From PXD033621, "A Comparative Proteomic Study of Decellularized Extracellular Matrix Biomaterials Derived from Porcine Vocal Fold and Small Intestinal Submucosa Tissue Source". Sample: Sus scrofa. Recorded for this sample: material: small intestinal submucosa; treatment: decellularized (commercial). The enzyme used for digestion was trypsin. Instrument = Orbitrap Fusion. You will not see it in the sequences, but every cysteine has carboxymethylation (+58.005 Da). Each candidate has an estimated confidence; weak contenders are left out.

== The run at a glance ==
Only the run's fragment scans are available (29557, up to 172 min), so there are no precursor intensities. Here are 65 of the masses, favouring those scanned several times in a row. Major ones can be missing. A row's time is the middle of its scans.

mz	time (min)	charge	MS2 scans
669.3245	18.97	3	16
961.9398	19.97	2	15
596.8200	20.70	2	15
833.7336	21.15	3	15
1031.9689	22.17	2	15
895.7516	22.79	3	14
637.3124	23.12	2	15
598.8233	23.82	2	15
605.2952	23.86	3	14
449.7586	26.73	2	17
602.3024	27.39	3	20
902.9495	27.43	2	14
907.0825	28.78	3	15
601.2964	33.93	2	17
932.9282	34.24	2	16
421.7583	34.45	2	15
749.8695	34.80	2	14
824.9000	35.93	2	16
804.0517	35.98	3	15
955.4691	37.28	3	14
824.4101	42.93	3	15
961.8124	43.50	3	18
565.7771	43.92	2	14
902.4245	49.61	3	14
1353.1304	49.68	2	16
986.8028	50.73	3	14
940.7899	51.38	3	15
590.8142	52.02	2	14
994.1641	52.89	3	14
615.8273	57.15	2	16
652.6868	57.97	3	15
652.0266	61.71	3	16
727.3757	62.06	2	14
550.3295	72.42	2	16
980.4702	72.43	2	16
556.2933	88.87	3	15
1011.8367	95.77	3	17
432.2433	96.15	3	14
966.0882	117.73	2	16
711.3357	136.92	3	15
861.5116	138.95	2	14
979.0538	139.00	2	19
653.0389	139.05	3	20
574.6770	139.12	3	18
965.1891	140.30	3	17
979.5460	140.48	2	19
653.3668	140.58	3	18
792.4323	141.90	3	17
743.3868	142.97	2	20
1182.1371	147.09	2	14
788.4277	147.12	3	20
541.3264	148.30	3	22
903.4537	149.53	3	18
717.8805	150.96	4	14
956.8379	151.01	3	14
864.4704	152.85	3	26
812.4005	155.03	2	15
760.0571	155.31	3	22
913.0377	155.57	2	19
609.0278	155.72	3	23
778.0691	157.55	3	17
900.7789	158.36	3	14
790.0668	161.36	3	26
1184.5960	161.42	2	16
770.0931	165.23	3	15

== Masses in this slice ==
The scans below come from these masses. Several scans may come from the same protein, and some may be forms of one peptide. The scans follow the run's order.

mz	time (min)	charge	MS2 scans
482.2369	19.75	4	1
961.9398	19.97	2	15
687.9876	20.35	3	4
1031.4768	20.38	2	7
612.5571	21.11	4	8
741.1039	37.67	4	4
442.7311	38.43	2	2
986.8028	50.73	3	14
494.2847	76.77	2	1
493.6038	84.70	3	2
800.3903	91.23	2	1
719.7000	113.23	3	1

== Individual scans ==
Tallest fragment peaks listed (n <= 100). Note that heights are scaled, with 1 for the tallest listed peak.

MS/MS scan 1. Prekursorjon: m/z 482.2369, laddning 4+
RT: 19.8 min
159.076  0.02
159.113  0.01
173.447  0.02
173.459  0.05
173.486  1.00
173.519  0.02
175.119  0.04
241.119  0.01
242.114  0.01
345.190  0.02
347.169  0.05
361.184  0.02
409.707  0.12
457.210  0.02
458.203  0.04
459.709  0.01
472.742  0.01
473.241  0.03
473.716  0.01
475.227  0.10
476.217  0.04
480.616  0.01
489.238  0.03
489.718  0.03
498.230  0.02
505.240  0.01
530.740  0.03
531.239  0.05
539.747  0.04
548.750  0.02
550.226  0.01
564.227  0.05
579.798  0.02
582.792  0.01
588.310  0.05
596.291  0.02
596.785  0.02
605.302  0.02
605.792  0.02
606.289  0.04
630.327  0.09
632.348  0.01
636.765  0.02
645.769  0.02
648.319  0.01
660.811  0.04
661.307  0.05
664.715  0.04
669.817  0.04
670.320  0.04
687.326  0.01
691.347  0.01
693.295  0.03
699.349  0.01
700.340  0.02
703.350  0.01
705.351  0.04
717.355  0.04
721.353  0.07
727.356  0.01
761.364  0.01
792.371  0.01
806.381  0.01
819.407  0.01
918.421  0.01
Peptide matches: {"QHRP(ox)GQQM(ox)TLEIQGDR": "30%"}
Peak identities: 175.119: y1+ | 347.169: y3+ | 458.203: y4-NH3+ | 475.227: y4+ | 489.718: b8-NH3++ | 498.230: b8++ | 539.747: b9-H2O++ | 548.750: b9++ | 588.310: y5+ | 596.291: b10-H2O++ | 596.785: b10-NH3++ | 660.811: b11-H2O++ | 661.307: b11-NH3++ | 669.817: b11++ | 670.320: b11++ isotope | 687.326: y12-H2O++ | 699.349: y6-H2O+ | 717.355: y6+

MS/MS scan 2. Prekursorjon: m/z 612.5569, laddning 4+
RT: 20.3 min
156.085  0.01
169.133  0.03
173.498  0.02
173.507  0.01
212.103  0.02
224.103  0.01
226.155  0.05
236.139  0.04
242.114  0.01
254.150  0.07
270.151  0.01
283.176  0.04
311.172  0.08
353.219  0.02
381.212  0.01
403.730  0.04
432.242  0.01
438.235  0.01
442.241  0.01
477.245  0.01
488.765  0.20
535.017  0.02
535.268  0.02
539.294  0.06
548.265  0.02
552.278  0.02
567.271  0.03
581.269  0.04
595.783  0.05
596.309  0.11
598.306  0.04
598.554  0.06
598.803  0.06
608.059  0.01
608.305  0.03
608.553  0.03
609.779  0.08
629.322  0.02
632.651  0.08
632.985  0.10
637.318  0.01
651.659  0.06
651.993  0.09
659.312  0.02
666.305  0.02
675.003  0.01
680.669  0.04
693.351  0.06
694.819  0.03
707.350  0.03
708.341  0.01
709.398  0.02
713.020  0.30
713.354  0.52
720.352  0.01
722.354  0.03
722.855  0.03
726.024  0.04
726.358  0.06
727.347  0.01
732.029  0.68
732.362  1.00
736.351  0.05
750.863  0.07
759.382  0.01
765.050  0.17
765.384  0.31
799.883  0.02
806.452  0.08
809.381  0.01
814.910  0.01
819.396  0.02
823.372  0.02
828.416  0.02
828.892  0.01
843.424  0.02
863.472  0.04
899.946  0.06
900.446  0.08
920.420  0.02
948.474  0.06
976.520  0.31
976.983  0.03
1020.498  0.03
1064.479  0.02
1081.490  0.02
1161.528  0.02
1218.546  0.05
Peptide matches: {"GPVGPSGPP(ox)GKDGASGHP(ox)GPIGPP(ox)GPR": "70%"}
Peak identities: 224.103: GPS-H2O internal | 226.155: a3+ | 236.139: b3-H2O+ | 242.114: GPS internal | 254.150: b3+ | 270.151: y5++ | 283.176: a4+ | 311.172: b4+ | 381.212: P(ox)GPI internal | 403.730: y8++ | 432.242: y9++ | 438.235: PVGPS internal | 442.241: y4+ | 477.245: b6-H2O+ | 488.765: y10++ | 539.294: y5+ | 552.278: b7+ | 598.306: y26++++ | 598.554: y26++++ isotope | 598.803: y26++++ 2nd isotope | 608.059: p-H2O++++ | 608.305: p-NH3++++ | 608.553: p-NH3++++ isotope | 629.322: y13++ | 632.651: y20+++ | 632.985: y20+++ isotope | 651.659: y21+++ | 651.993: y21+++ isotope | 659.312: b16-NH3++ | 680.669: y22+++ | 693.351: y15++ | 709.398: y7+ | 713.020: y23+++ | 713.354: y23+++ isotope | 726.024: b25+++ | 726.358: b25+++ isotope | 727.347: b17-H2O++ | 732.029: y24+++ | 732.362: y24+++ isotope | 736.351: b17++ | 750.863: y16++ | 765.050: y25+++ | 765.384: y25+++ isotope | 806.452: y8+ | 814.910: y17++ | 819.396: b10+ | 843.424: y18++ | 863.472: y9+ | 899.946: y19++ | 900.446: y19++ isotope | 948.474: y20++ | 976.520: y10+ | 976.983: y21++ | 1020.498: y22++

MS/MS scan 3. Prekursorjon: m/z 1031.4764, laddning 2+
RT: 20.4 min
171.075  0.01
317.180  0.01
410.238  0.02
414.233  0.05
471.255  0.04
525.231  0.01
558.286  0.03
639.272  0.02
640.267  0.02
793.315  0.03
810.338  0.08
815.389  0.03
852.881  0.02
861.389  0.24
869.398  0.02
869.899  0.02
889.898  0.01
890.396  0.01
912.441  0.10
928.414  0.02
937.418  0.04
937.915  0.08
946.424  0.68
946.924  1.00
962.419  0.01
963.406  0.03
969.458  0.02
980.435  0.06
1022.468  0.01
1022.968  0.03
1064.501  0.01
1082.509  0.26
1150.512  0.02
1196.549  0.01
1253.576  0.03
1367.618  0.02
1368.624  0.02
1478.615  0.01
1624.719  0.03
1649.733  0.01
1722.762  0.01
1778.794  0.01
Peptide matches: {"GLP(ox)GPP(ox)GSNGNP(ox)GPP(ox)GSSGPP(ox)GK": "75%"}
Peak identities: 171.075: P(ox)G internal | 317.180: y3+ | 414.233: y4+ | 471.255: y5+ | 525.231: P(ox)GPP(ox)GS internal | 558.286: y6+ | 815.389: y9+ | 852.881: y19-NH3++ | 861.389: y19++ | 889.898: y20++ | 890.396: y20++ isotope | 912.441: y10+ | 937.418: y21-H2O++ | 937.915: y21-NH3++ | 946.424: y21++ | 946.924: y21++ isotope | 963.406: b11-NH3+ | 969.458: y11+ | 980.435: b11+ | 1022.468: p-H2O++ | 1022.968: p-NH3++ | 1064.501: y12-H2O+ | 1082.509: y12+ | 1150.512: b13+ | 1196.549: y13+ | 1253.576: y14+ | 1367.618: y15+ | 1368.624: y15+ isotope | 1624.719: y18+ | 1778.794: y20+

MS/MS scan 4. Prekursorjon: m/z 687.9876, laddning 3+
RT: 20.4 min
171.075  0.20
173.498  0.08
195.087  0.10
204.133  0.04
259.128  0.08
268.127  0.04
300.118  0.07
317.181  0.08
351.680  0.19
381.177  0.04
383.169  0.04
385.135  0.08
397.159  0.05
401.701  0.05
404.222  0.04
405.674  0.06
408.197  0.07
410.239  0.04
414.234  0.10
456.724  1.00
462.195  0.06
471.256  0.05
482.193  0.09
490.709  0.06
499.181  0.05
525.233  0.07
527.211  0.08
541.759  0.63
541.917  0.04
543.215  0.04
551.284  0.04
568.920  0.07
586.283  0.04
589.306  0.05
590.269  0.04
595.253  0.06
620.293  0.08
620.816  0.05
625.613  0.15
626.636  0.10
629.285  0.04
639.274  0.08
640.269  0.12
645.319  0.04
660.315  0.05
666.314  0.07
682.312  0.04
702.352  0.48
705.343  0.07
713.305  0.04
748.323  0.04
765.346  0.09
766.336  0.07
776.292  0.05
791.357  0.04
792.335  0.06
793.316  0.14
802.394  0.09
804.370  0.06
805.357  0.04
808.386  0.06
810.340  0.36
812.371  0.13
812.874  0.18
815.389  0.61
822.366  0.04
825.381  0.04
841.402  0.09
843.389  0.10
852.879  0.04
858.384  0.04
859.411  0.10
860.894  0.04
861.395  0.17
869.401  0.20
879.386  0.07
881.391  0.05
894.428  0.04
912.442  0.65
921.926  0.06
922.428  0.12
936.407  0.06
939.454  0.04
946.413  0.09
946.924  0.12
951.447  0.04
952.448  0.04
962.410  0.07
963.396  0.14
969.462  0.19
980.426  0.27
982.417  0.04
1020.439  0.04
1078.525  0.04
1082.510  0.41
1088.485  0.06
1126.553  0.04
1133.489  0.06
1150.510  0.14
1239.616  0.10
Peptide matches: {"GLP(ox)GPP(ox)GSNGNP(ox)GPP(ox)GSSGPP(ox)GK": "70%"}
Peak identities: 171.075: P(ox)G internal | 204.133: y2+ | 268.127: P(ox)GP internal | 317.181: y3+ | 381.177: P(ox)GPP(ox) internal | 408.197: y9++ | 414.234: y4+ | 456.724: y10++ | 471.256: y5+ | 525.233: P(ox)GPP(ox)GS internal | 541.759: y12++ | 543.215: P(ox)GSNGN internal | 551.284: b6+ | 590.269: y13-NH3++ | 645.319: y7+ | 682.312: p-NH3+++ | 815.389: y9+ | 852.879: y19-NH3++ | 861.395: y19++ | 881.391: y20-NH3++ | 894.428: y10-H2O+ | 912.442: y10+ | 951.447: y11-H2O+ | 952.448: y11-H2O+ isotope | 969.462: y11+ | 1082.510: y12+ | 1133.489: b13-NH3+ | 1150.510: b13+

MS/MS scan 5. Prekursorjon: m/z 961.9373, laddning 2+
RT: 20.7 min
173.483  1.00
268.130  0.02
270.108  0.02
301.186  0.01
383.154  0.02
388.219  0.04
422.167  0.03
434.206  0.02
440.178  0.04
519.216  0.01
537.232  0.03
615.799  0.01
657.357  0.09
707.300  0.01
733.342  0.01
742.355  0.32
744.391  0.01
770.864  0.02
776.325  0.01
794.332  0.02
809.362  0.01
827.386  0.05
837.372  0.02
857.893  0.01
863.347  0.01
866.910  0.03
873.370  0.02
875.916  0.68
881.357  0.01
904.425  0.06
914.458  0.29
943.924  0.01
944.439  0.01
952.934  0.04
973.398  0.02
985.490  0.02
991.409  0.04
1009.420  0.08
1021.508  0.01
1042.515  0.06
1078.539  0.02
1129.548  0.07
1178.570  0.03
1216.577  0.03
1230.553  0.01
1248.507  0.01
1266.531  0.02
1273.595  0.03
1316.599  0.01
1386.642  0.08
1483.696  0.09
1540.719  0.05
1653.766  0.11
Peptide matches: {"DGPP(ox)GPP(ox)GSSGAP(ox)GSP(ox)GVSGPK": "75%"}
Peak identities: 268.130: GPP(ox) internal | 270.108: b3+ | 301.186: y3+ | 383.154: b4+ | 388.219: y4+ | 422.167: b5-H2O+ | 440.178: b5+ | 519.216: b6-H2O+ | 537.232: b6+ | 657.357: y7+ | 707.300: b8+ | 733.342: y17-H2O++ | 742.355: y17++ | 744.391: y8+ | 770.864: y18++ | 776.325: b9-H2O+ | 794.332: b9+ | 827.386: y19++ | 863.347: b10-H2O+ | 866.910: y20-H2O++ | 875.916: y20++ | 881.357: b10+ | 904.425: y21++ | 914.458: y10+ | 952.934: p-H2O++ | 985.490: y11+ | 991.409: b12-H2O+ | 1009.420: b12+ | 1042.515: y12+ | 1129.548: y13+ | 1216.577: y14+ | 1248.507: b15-H2O+ | 1266.531: b15+ | 1273.595: y15+ | 1386.642: y16+ | 1483.696: y17+ | 1540.719: y18+ | 1653.766: y19+

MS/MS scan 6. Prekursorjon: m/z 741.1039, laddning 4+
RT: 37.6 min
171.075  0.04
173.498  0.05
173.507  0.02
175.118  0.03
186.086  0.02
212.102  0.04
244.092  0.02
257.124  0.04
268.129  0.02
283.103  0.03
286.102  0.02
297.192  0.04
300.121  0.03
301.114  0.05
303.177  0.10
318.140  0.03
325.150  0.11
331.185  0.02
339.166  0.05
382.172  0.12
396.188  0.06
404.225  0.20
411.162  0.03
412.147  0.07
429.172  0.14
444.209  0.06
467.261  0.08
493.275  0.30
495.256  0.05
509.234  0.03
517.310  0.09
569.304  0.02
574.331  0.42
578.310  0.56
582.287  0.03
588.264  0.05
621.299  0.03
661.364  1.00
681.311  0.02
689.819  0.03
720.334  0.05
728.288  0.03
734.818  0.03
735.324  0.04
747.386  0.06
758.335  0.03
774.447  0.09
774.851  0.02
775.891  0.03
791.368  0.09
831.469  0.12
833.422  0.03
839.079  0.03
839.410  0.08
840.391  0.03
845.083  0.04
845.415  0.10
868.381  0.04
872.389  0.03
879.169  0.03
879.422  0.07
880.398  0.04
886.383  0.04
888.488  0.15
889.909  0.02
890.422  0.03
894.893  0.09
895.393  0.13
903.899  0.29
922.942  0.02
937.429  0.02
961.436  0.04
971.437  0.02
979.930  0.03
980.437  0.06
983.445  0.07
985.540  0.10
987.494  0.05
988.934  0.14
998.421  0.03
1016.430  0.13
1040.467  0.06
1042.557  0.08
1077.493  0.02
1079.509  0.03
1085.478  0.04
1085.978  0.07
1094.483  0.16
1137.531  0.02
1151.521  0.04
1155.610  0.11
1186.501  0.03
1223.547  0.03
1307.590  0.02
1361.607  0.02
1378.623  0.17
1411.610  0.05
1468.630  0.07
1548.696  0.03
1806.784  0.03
Peptide matches: {"GDAGQP(ox)GEKGSP(ox)GP(ox)QGPP(ox)GAP(ox)GPGGISGITGAR": "65%"}
Peak identities: 171.075: P(ox)G internal | 175.118: y1+ | 186.086: GQ internal | 212.102: GPG internal | 244.092: b3+ | 257.124: AGQ internal | 268.129: GPP(ox) internal | 283.103: b4-H2O+ | 300.121: P(ox)GE internal | 301.114: b4+ | 303.177: y3+ | 325.150: GPP(ox)G internal | 331.185: y7++ | 339.166: PP(ox)GA internal | 382.172: P(ox)GPGG internal | 396.188: P(ox)QGP internal | 404.225: y4+ | 411.162: b5-H2O+ | 412.147: b5-NH3+ | 429.172: b5+ | 493.275: y11++ | 495.256: P(ox)GPGGI internal | 509.234: P(ox)QGPP(ox) internal | 517.310: y5+ | 569.304: y13-H2O++ | 574.331: y6+ | 578.310: y13++ | 661.364: y7+ | 728.288: b8+ | 734.818: b16++ | 735.324: b16++ isotope | 747.386: y17++ | 774.447: y8+ | 831.469: y9+ | 845.083: y28+++ | 845.415: y28+++ isotope | 868.381: b19++ | 888.488: y10+ | 894.893: b20-H2O++ | 895.393: b10-H2O+ | 903.899: b20++ | 979.930: b22-H2O++ | 985.540: y11+ | 988.934: b22++ | 1042.557: y12+ | 1085.478: b25-H2O++ | 1085.978: b25-H2O++ isotope | 1094.483: b25++ | 1155.610: y13+ | 1411.610: b15+ | 1468.630: b16+ | 1806.784: b20+

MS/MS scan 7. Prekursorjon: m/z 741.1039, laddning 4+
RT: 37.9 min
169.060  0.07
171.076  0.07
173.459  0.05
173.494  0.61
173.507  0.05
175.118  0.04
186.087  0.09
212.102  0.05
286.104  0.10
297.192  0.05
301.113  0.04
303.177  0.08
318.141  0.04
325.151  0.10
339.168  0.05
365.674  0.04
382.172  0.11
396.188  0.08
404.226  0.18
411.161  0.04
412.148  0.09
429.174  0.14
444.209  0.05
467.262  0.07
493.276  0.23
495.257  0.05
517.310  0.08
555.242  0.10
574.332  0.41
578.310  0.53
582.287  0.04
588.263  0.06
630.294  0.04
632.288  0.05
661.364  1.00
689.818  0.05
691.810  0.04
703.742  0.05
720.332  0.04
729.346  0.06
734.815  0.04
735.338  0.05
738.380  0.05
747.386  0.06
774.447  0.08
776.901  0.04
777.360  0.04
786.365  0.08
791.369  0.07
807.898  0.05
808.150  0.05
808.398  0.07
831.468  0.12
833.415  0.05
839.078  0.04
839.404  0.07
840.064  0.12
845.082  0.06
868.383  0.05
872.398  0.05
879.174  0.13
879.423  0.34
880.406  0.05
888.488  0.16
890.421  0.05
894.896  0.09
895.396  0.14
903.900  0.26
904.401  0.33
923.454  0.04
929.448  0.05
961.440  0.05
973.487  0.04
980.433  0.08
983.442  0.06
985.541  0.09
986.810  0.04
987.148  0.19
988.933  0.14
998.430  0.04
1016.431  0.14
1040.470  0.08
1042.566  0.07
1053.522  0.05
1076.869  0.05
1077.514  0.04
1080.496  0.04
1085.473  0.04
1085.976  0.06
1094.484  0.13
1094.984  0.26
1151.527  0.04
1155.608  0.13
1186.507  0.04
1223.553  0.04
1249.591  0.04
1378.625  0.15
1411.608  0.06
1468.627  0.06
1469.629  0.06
Peptide matches: {"GDAGQP(ox)GEKGSP(ox)GP(ox)QGPP(ox)GAP(ox)GPGGISGITGAR": "70%"}
Peak identities: 171.076: P(ox)G internal | 175.118: y1+ | 186.087: GQ internal | 212.102: GPG internal | 301.113: b4+ | 303.177: y3+ | 325.151: GPP(ox)G internal | 339.168: PP(ox)GA internal | 382.172: P(ox)GPGG internal | 396.188: P(ox)QGP internal | 404.226: y4+ | 411.161: b5-H2O+ | 412.148: b5-NH3+ | 429.174: b5+ | 493.276: y11++ | 495.257: P(ox)GPGGI internal | 517.310: y5+ | 574.332: y6+ | 578.310: y13++ | 661.364: y7+ | 734.815: b16++ | 738.380: y17-H2O++ | 747.386: y17++ | 774.447: y8+ | 831.468: y9+ | 845.082: y28+++ | 868.383: b19++ | 888.488: y10+ | 894.896: b20-H2O++ | 895.396: b10-H2O+ | 903.900: b20++ | 904.401: b20++ isotope | 985.541: y11+ | 988.933: b22++ | 1042.566: y12+ | 1053.522: y24++ | 1085.473: b25-H2O++ | 1085.976: b25-NH3++ | 1094.484: b25++ | 1094.984: b25++ isotope | 1155.608: y13+ | 1411.608: b15+ | 1468.627: b16+ | 1469.629: b16+ isotope

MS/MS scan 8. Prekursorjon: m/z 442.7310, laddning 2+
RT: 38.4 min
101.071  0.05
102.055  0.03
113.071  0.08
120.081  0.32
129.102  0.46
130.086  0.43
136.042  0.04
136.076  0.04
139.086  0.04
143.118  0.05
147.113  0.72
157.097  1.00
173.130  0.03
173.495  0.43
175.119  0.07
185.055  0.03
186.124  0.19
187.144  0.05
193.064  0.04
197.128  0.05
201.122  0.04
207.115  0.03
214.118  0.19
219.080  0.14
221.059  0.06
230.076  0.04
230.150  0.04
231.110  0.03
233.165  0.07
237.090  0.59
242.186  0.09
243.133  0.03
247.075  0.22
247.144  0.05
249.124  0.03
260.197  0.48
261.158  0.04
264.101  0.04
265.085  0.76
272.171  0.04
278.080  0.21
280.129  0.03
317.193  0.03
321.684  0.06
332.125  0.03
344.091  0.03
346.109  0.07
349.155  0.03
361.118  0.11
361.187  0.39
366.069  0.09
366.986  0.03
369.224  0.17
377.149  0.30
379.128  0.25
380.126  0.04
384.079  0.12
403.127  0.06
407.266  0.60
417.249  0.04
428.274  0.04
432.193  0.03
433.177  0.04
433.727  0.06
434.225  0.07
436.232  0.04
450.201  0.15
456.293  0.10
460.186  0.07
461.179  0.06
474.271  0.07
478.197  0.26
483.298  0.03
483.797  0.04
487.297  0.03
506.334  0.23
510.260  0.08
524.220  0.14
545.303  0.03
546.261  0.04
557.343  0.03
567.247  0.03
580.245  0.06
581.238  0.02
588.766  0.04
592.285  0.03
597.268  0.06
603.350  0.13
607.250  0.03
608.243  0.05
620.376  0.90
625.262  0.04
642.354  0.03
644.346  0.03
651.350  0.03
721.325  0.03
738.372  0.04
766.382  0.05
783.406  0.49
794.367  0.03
Peptide matches: {"TM(diox)NVFLK": "90%"}
Peak identities: 120.081: immonium F | 129.102: y1-H2O+ | 130.086: y1-NH3+ | 147.113: y1+ | 186.124: NV-CO internal | 214.118: NV internal | 233.165: FL-CO internal | 237.090: a2+ | 242.186: y2-H2O+ | 247.075: b2-H2O+ | 247.144: VF internal | 260.197: y2+ | 261.158: FL internal | 265.085: b2+ | 278.080: M(diox)N internal | 361.118: b3-H2O+ | 361.187: NVF internal | 377.149: M(diox)NV internal | 379.128: b3+ | 407.266: y3+ | 433.727: p-H2O++ | 450.201: a4+ | 460.186: b4-H2O+ | 474.271: NVFL internal | 478.197: b4+ | 506.334: y4+ | 524.220: M(diox)NVF internal | 597.268: a5+ | 603.350: y5-NH3+ | 607.250: b5-H2O+ | 608.243: b5-NH3+ | 620.376: y5+ | 625.262: b5+ | 721.325: b6-NH3+ | 766.382: y6-NH3+ | 783.406: y6+

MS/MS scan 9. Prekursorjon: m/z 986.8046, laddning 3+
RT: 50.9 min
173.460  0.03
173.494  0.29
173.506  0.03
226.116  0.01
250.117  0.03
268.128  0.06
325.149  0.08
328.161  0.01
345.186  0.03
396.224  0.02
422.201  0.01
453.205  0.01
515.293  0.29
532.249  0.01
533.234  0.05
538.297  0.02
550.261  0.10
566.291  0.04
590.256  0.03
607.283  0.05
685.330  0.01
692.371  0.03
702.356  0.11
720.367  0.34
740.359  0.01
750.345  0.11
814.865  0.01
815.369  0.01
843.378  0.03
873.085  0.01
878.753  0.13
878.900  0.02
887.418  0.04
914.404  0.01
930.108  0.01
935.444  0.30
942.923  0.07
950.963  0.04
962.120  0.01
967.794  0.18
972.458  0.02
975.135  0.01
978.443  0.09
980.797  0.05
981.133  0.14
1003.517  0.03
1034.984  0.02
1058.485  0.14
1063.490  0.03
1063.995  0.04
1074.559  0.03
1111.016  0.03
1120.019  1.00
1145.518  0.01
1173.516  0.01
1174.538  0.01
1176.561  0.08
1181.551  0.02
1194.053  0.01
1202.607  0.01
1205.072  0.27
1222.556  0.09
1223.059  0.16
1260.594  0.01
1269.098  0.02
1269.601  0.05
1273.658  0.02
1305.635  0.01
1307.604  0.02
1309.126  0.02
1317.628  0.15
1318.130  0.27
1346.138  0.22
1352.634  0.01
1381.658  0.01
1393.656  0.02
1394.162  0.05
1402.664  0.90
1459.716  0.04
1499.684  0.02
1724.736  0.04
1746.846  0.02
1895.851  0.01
Peptide matches: {"GPP(ox)GPQGLP(ox)GLAGAAGEP(ox)GRDGNP(ox)GSDGLP(ox)GR": "75%"}
Peak identities: 226.116: PQ internal | 250.117: b3-H2O+ | 268.128: b3+ | 325.149: b4+ | 328.161: y3-NH3+ | 345.186: y3+ | 396.224: PQGL internal | 422.201: b5+ | 453.205: P(ox)GPQG internal | 515.293: y5+ | 532.249: b6-H2O+ | 533.234: b6-NH3+ | 550.261: b6+ | 566.291: P(ox)GPQGL internal | 590.256: b7-NH3+ | 607.283: b7+ | 692.371: a8+ | 702.356: b8-H2O+ | 720.367: b8+ | 750.345: y15++ | 814.865: y16++ | 815.369: y16++ isotope | 843.378: y17++ | 878.900: y18++ | 887.418: y9+ | 914.404: y19++ | 935.444: y30+++ | 942.923: y20++ | 950.963: b21++ | 967.794: y31+++ | 978.443: y21++ | 980.797: p-H2O+++ | 981.133: p-NH3+++ | 1003.517: b11+ | 1034.984: y22++ | 1058.485: y11+ | 1063.490: y23++ | 1063.995: y23++ isotope | 1074.559: b12+ | 1111.016: y24-H2O++ | 1120.019: y24++ | 1173.516: y12+ | 1176.561: y25++ | 1202.607: b14+ | 1205.072: y26++ | 1222.556: b27++ | 1223.059: b27++ isotope | 1260.594: y27-NH3++ | 1269.098: y27++ | 1269.601: y27++ isotope | 1273.658: b15+ | 1307.604: b29++ | 1309.126: y28-NH3++ | 1317.628: y28++ | 1318.130: y28++ isotope | 1346.138: y29++ | 1393.656: y30-H2O++ | 1394.162: y30-NH3++ | 1402.664: y30++ | 1459.716: b17+ | 1499.684: y15+

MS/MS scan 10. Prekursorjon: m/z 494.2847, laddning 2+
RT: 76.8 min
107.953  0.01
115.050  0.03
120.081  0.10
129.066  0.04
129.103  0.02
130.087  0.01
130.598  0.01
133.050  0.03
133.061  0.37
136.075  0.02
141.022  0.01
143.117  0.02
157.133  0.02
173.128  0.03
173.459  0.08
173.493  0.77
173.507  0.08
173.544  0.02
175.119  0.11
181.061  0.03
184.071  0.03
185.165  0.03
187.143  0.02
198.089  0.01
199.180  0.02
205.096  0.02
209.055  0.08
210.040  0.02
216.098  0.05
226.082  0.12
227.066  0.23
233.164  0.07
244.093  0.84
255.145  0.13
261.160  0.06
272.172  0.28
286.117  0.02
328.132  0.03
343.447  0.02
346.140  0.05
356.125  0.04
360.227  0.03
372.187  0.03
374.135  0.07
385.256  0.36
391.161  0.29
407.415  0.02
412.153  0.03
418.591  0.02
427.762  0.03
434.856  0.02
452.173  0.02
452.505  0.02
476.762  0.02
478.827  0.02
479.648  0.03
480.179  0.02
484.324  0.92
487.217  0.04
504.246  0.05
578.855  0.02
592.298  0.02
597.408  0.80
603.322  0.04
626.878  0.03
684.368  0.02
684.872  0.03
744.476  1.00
Peptide matches: {"DQFLVIPR": "99%"}
Peak identities: 120.081: immonium F | 175.119: y1+ | 216.098: a2+ | 226.082: b2-H2O+ | 227.066: b2-NH3+ | 233.164: FL-CO internal | 244.093: b2+ | 255.145: y2-NH3+ | 261.160: FL internal | 272.172: y2+ | 360.227: FLV internal | 374.135: b3-NH3+ | 385.256: y3+ | 391.161: b3+ | 484.324: y4+ | 487.217: b4-NH3+ | 504.246: b4+ | 597.408: y5+ | 744.476: y6+

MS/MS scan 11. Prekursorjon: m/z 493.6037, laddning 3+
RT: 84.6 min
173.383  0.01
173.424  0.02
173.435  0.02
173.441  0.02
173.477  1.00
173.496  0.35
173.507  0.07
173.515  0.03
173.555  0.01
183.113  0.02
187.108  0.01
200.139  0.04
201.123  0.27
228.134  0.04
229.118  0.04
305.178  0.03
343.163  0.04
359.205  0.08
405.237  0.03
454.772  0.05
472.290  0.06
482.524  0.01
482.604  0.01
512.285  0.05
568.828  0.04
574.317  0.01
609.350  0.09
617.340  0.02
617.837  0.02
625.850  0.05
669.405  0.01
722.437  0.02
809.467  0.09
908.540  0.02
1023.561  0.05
Peptide matches: {"DLNLDVSIHLPSR": "99%"}
Peak identities: 201.123: a2+ | 228.134: y4-NH3++ | 229.118: b2+ | 305.178: y5++ | 343.163: b3+ | 359.205: y3+ | 405.237: y7++ | 454.772: y8++ | 472.290: y4+ | 512.285: y9++ | 568.828: y10++ | 609.350: y5+ | 617.340: y11-NH3++ | 617.837: y11-NH3++ isotope | 625.850: y11++ | 722.437: y6+ | 809.467: y7+ | 908.540: y8+ | 1023.561: y9+

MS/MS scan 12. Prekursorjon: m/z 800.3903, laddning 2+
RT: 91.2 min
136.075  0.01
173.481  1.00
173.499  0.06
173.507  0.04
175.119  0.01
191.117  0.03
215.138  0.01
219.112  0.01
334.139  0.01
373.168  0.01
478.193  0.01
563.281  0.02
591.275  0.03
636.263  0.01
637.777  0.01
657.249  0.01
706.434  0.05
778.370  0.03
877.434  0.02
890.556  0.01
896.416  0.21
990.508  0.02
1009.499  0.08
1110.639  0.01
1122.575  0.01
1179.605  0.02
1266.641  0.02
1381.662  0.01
Peptide matches: {"AFDSGIIP(ox)M(ox)EFVNK": "35%"}
Peak identities: 191.117: a2+ | 219.112: b2+ | 334.139: b3+ | 373.168: DSGI internal | 478.193: b5+ | 563.281: a6+ | 591.275: b6+ | 896.416: y7+ | 1009.499: y8+ | 1122.575: y9+ | 1179.605: y10+ | 1266.641: y11+ | 1381.662: y12+

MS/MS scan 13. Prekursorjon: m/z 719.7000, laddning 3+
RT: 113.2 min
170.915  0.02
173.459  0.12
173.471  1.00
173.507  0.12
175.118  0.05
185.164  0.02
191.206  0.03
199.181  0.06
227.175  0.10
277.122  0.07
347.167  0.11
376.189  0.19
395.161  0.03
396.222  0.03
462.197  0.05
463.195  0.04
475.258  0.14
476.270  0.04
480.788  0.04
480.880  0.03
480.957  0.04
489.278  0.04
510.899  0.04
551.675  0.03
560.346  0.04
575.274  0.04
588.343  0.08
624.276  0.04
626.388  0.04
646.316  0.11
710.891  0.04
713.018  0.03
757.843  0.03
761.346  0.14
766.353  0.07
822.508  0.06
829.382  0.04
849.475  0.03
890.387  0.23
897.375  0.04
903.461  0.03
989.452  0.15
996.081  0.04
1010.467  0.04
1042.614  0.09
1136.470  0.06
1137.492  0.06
Peptide matches: {"ILLQGTPVAQM(ox)VEDAIDGDR": "99%"}
Peak identities: 175.118: y1+ | 199.181: a2+ | 227.175: b2+ | 347.167: y3+ | 396.222: PVAQ internal | 462.197: y4+ | 575.274: y5+ | 626.388: b6+ | 646.316: y6+ | 757.843: y14-NH3++ | 761.346: y7+ | 766.353: y14++ | 822.508: b8+ | 890.387: y8+ | 989.452: y9+ | 1136.470: y10+

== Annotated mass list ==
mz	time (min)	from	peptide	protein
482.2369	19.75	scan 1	QHRP(ox)GQQM(ox)TLEIQGDR (only a guess)	a variant or close relative of C3, if the peptide is right
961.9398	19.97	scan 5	DGPP(ox)GPP(ox)GSSGAP(ox)GSP(ox)GVSGPK (uncertain)	COL3A1, if the peptide is right
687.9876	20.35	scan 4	GLP(ox)GPP(ox)GSNGNP(ox)GPP(ox)GSSGPP(ox)GK (uncertain)	COL3A1, if the peptide is right
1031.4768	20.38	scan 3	GLP(ox)GPP(ox)GSNGNP(ox)GPP(ox)GSSGPP(ox)GK (uncertain)	COL3A1, if the peptide is right
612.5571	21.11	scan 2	GPVGPSGPP(ox)GKDGASGHP(ox)GPIGPP(ox)GPR (uncertain)	COL3A1, if the peptide is right
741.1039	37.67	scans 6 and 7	GDAGQP(ox)GEKGSP(ox)GP(ox)QGPP(ox)GAP(ox)GPGGISGITGAR (uncertain)	COL3A1, if the peptide is right
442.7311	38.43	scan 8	TM(diox)NVFLK	C3
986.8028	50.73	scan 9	GPP(ox)GPQGLP(ox)GLAGAAGEP(ox)GRDGNP(ox)GSDGLP(ox)GR (uncertain)	COL3A1, if the peptide is right
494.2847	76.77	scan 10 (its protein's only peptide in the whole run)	DQFLVIPR	LYVE1 (rests on one peptide)
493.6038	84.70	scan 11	DLNLDVSIHLPSR	C3
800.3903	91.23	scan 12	AFDSGIIP(ox)M(ox)EFVNK (only a guess)	ACLY, if the peptide is right
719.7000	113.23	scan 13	ILLQGTPVAQM(ox)VEDAIDGDR	C3

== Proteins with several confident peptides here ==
- Scans 8, 11 and 13: 3 peptides of Complement C3 (C3, P01025). These scans cover residues 788-794, 978-997 and 1289-1301 of its 1661 residues. Scan 1 may belong here too.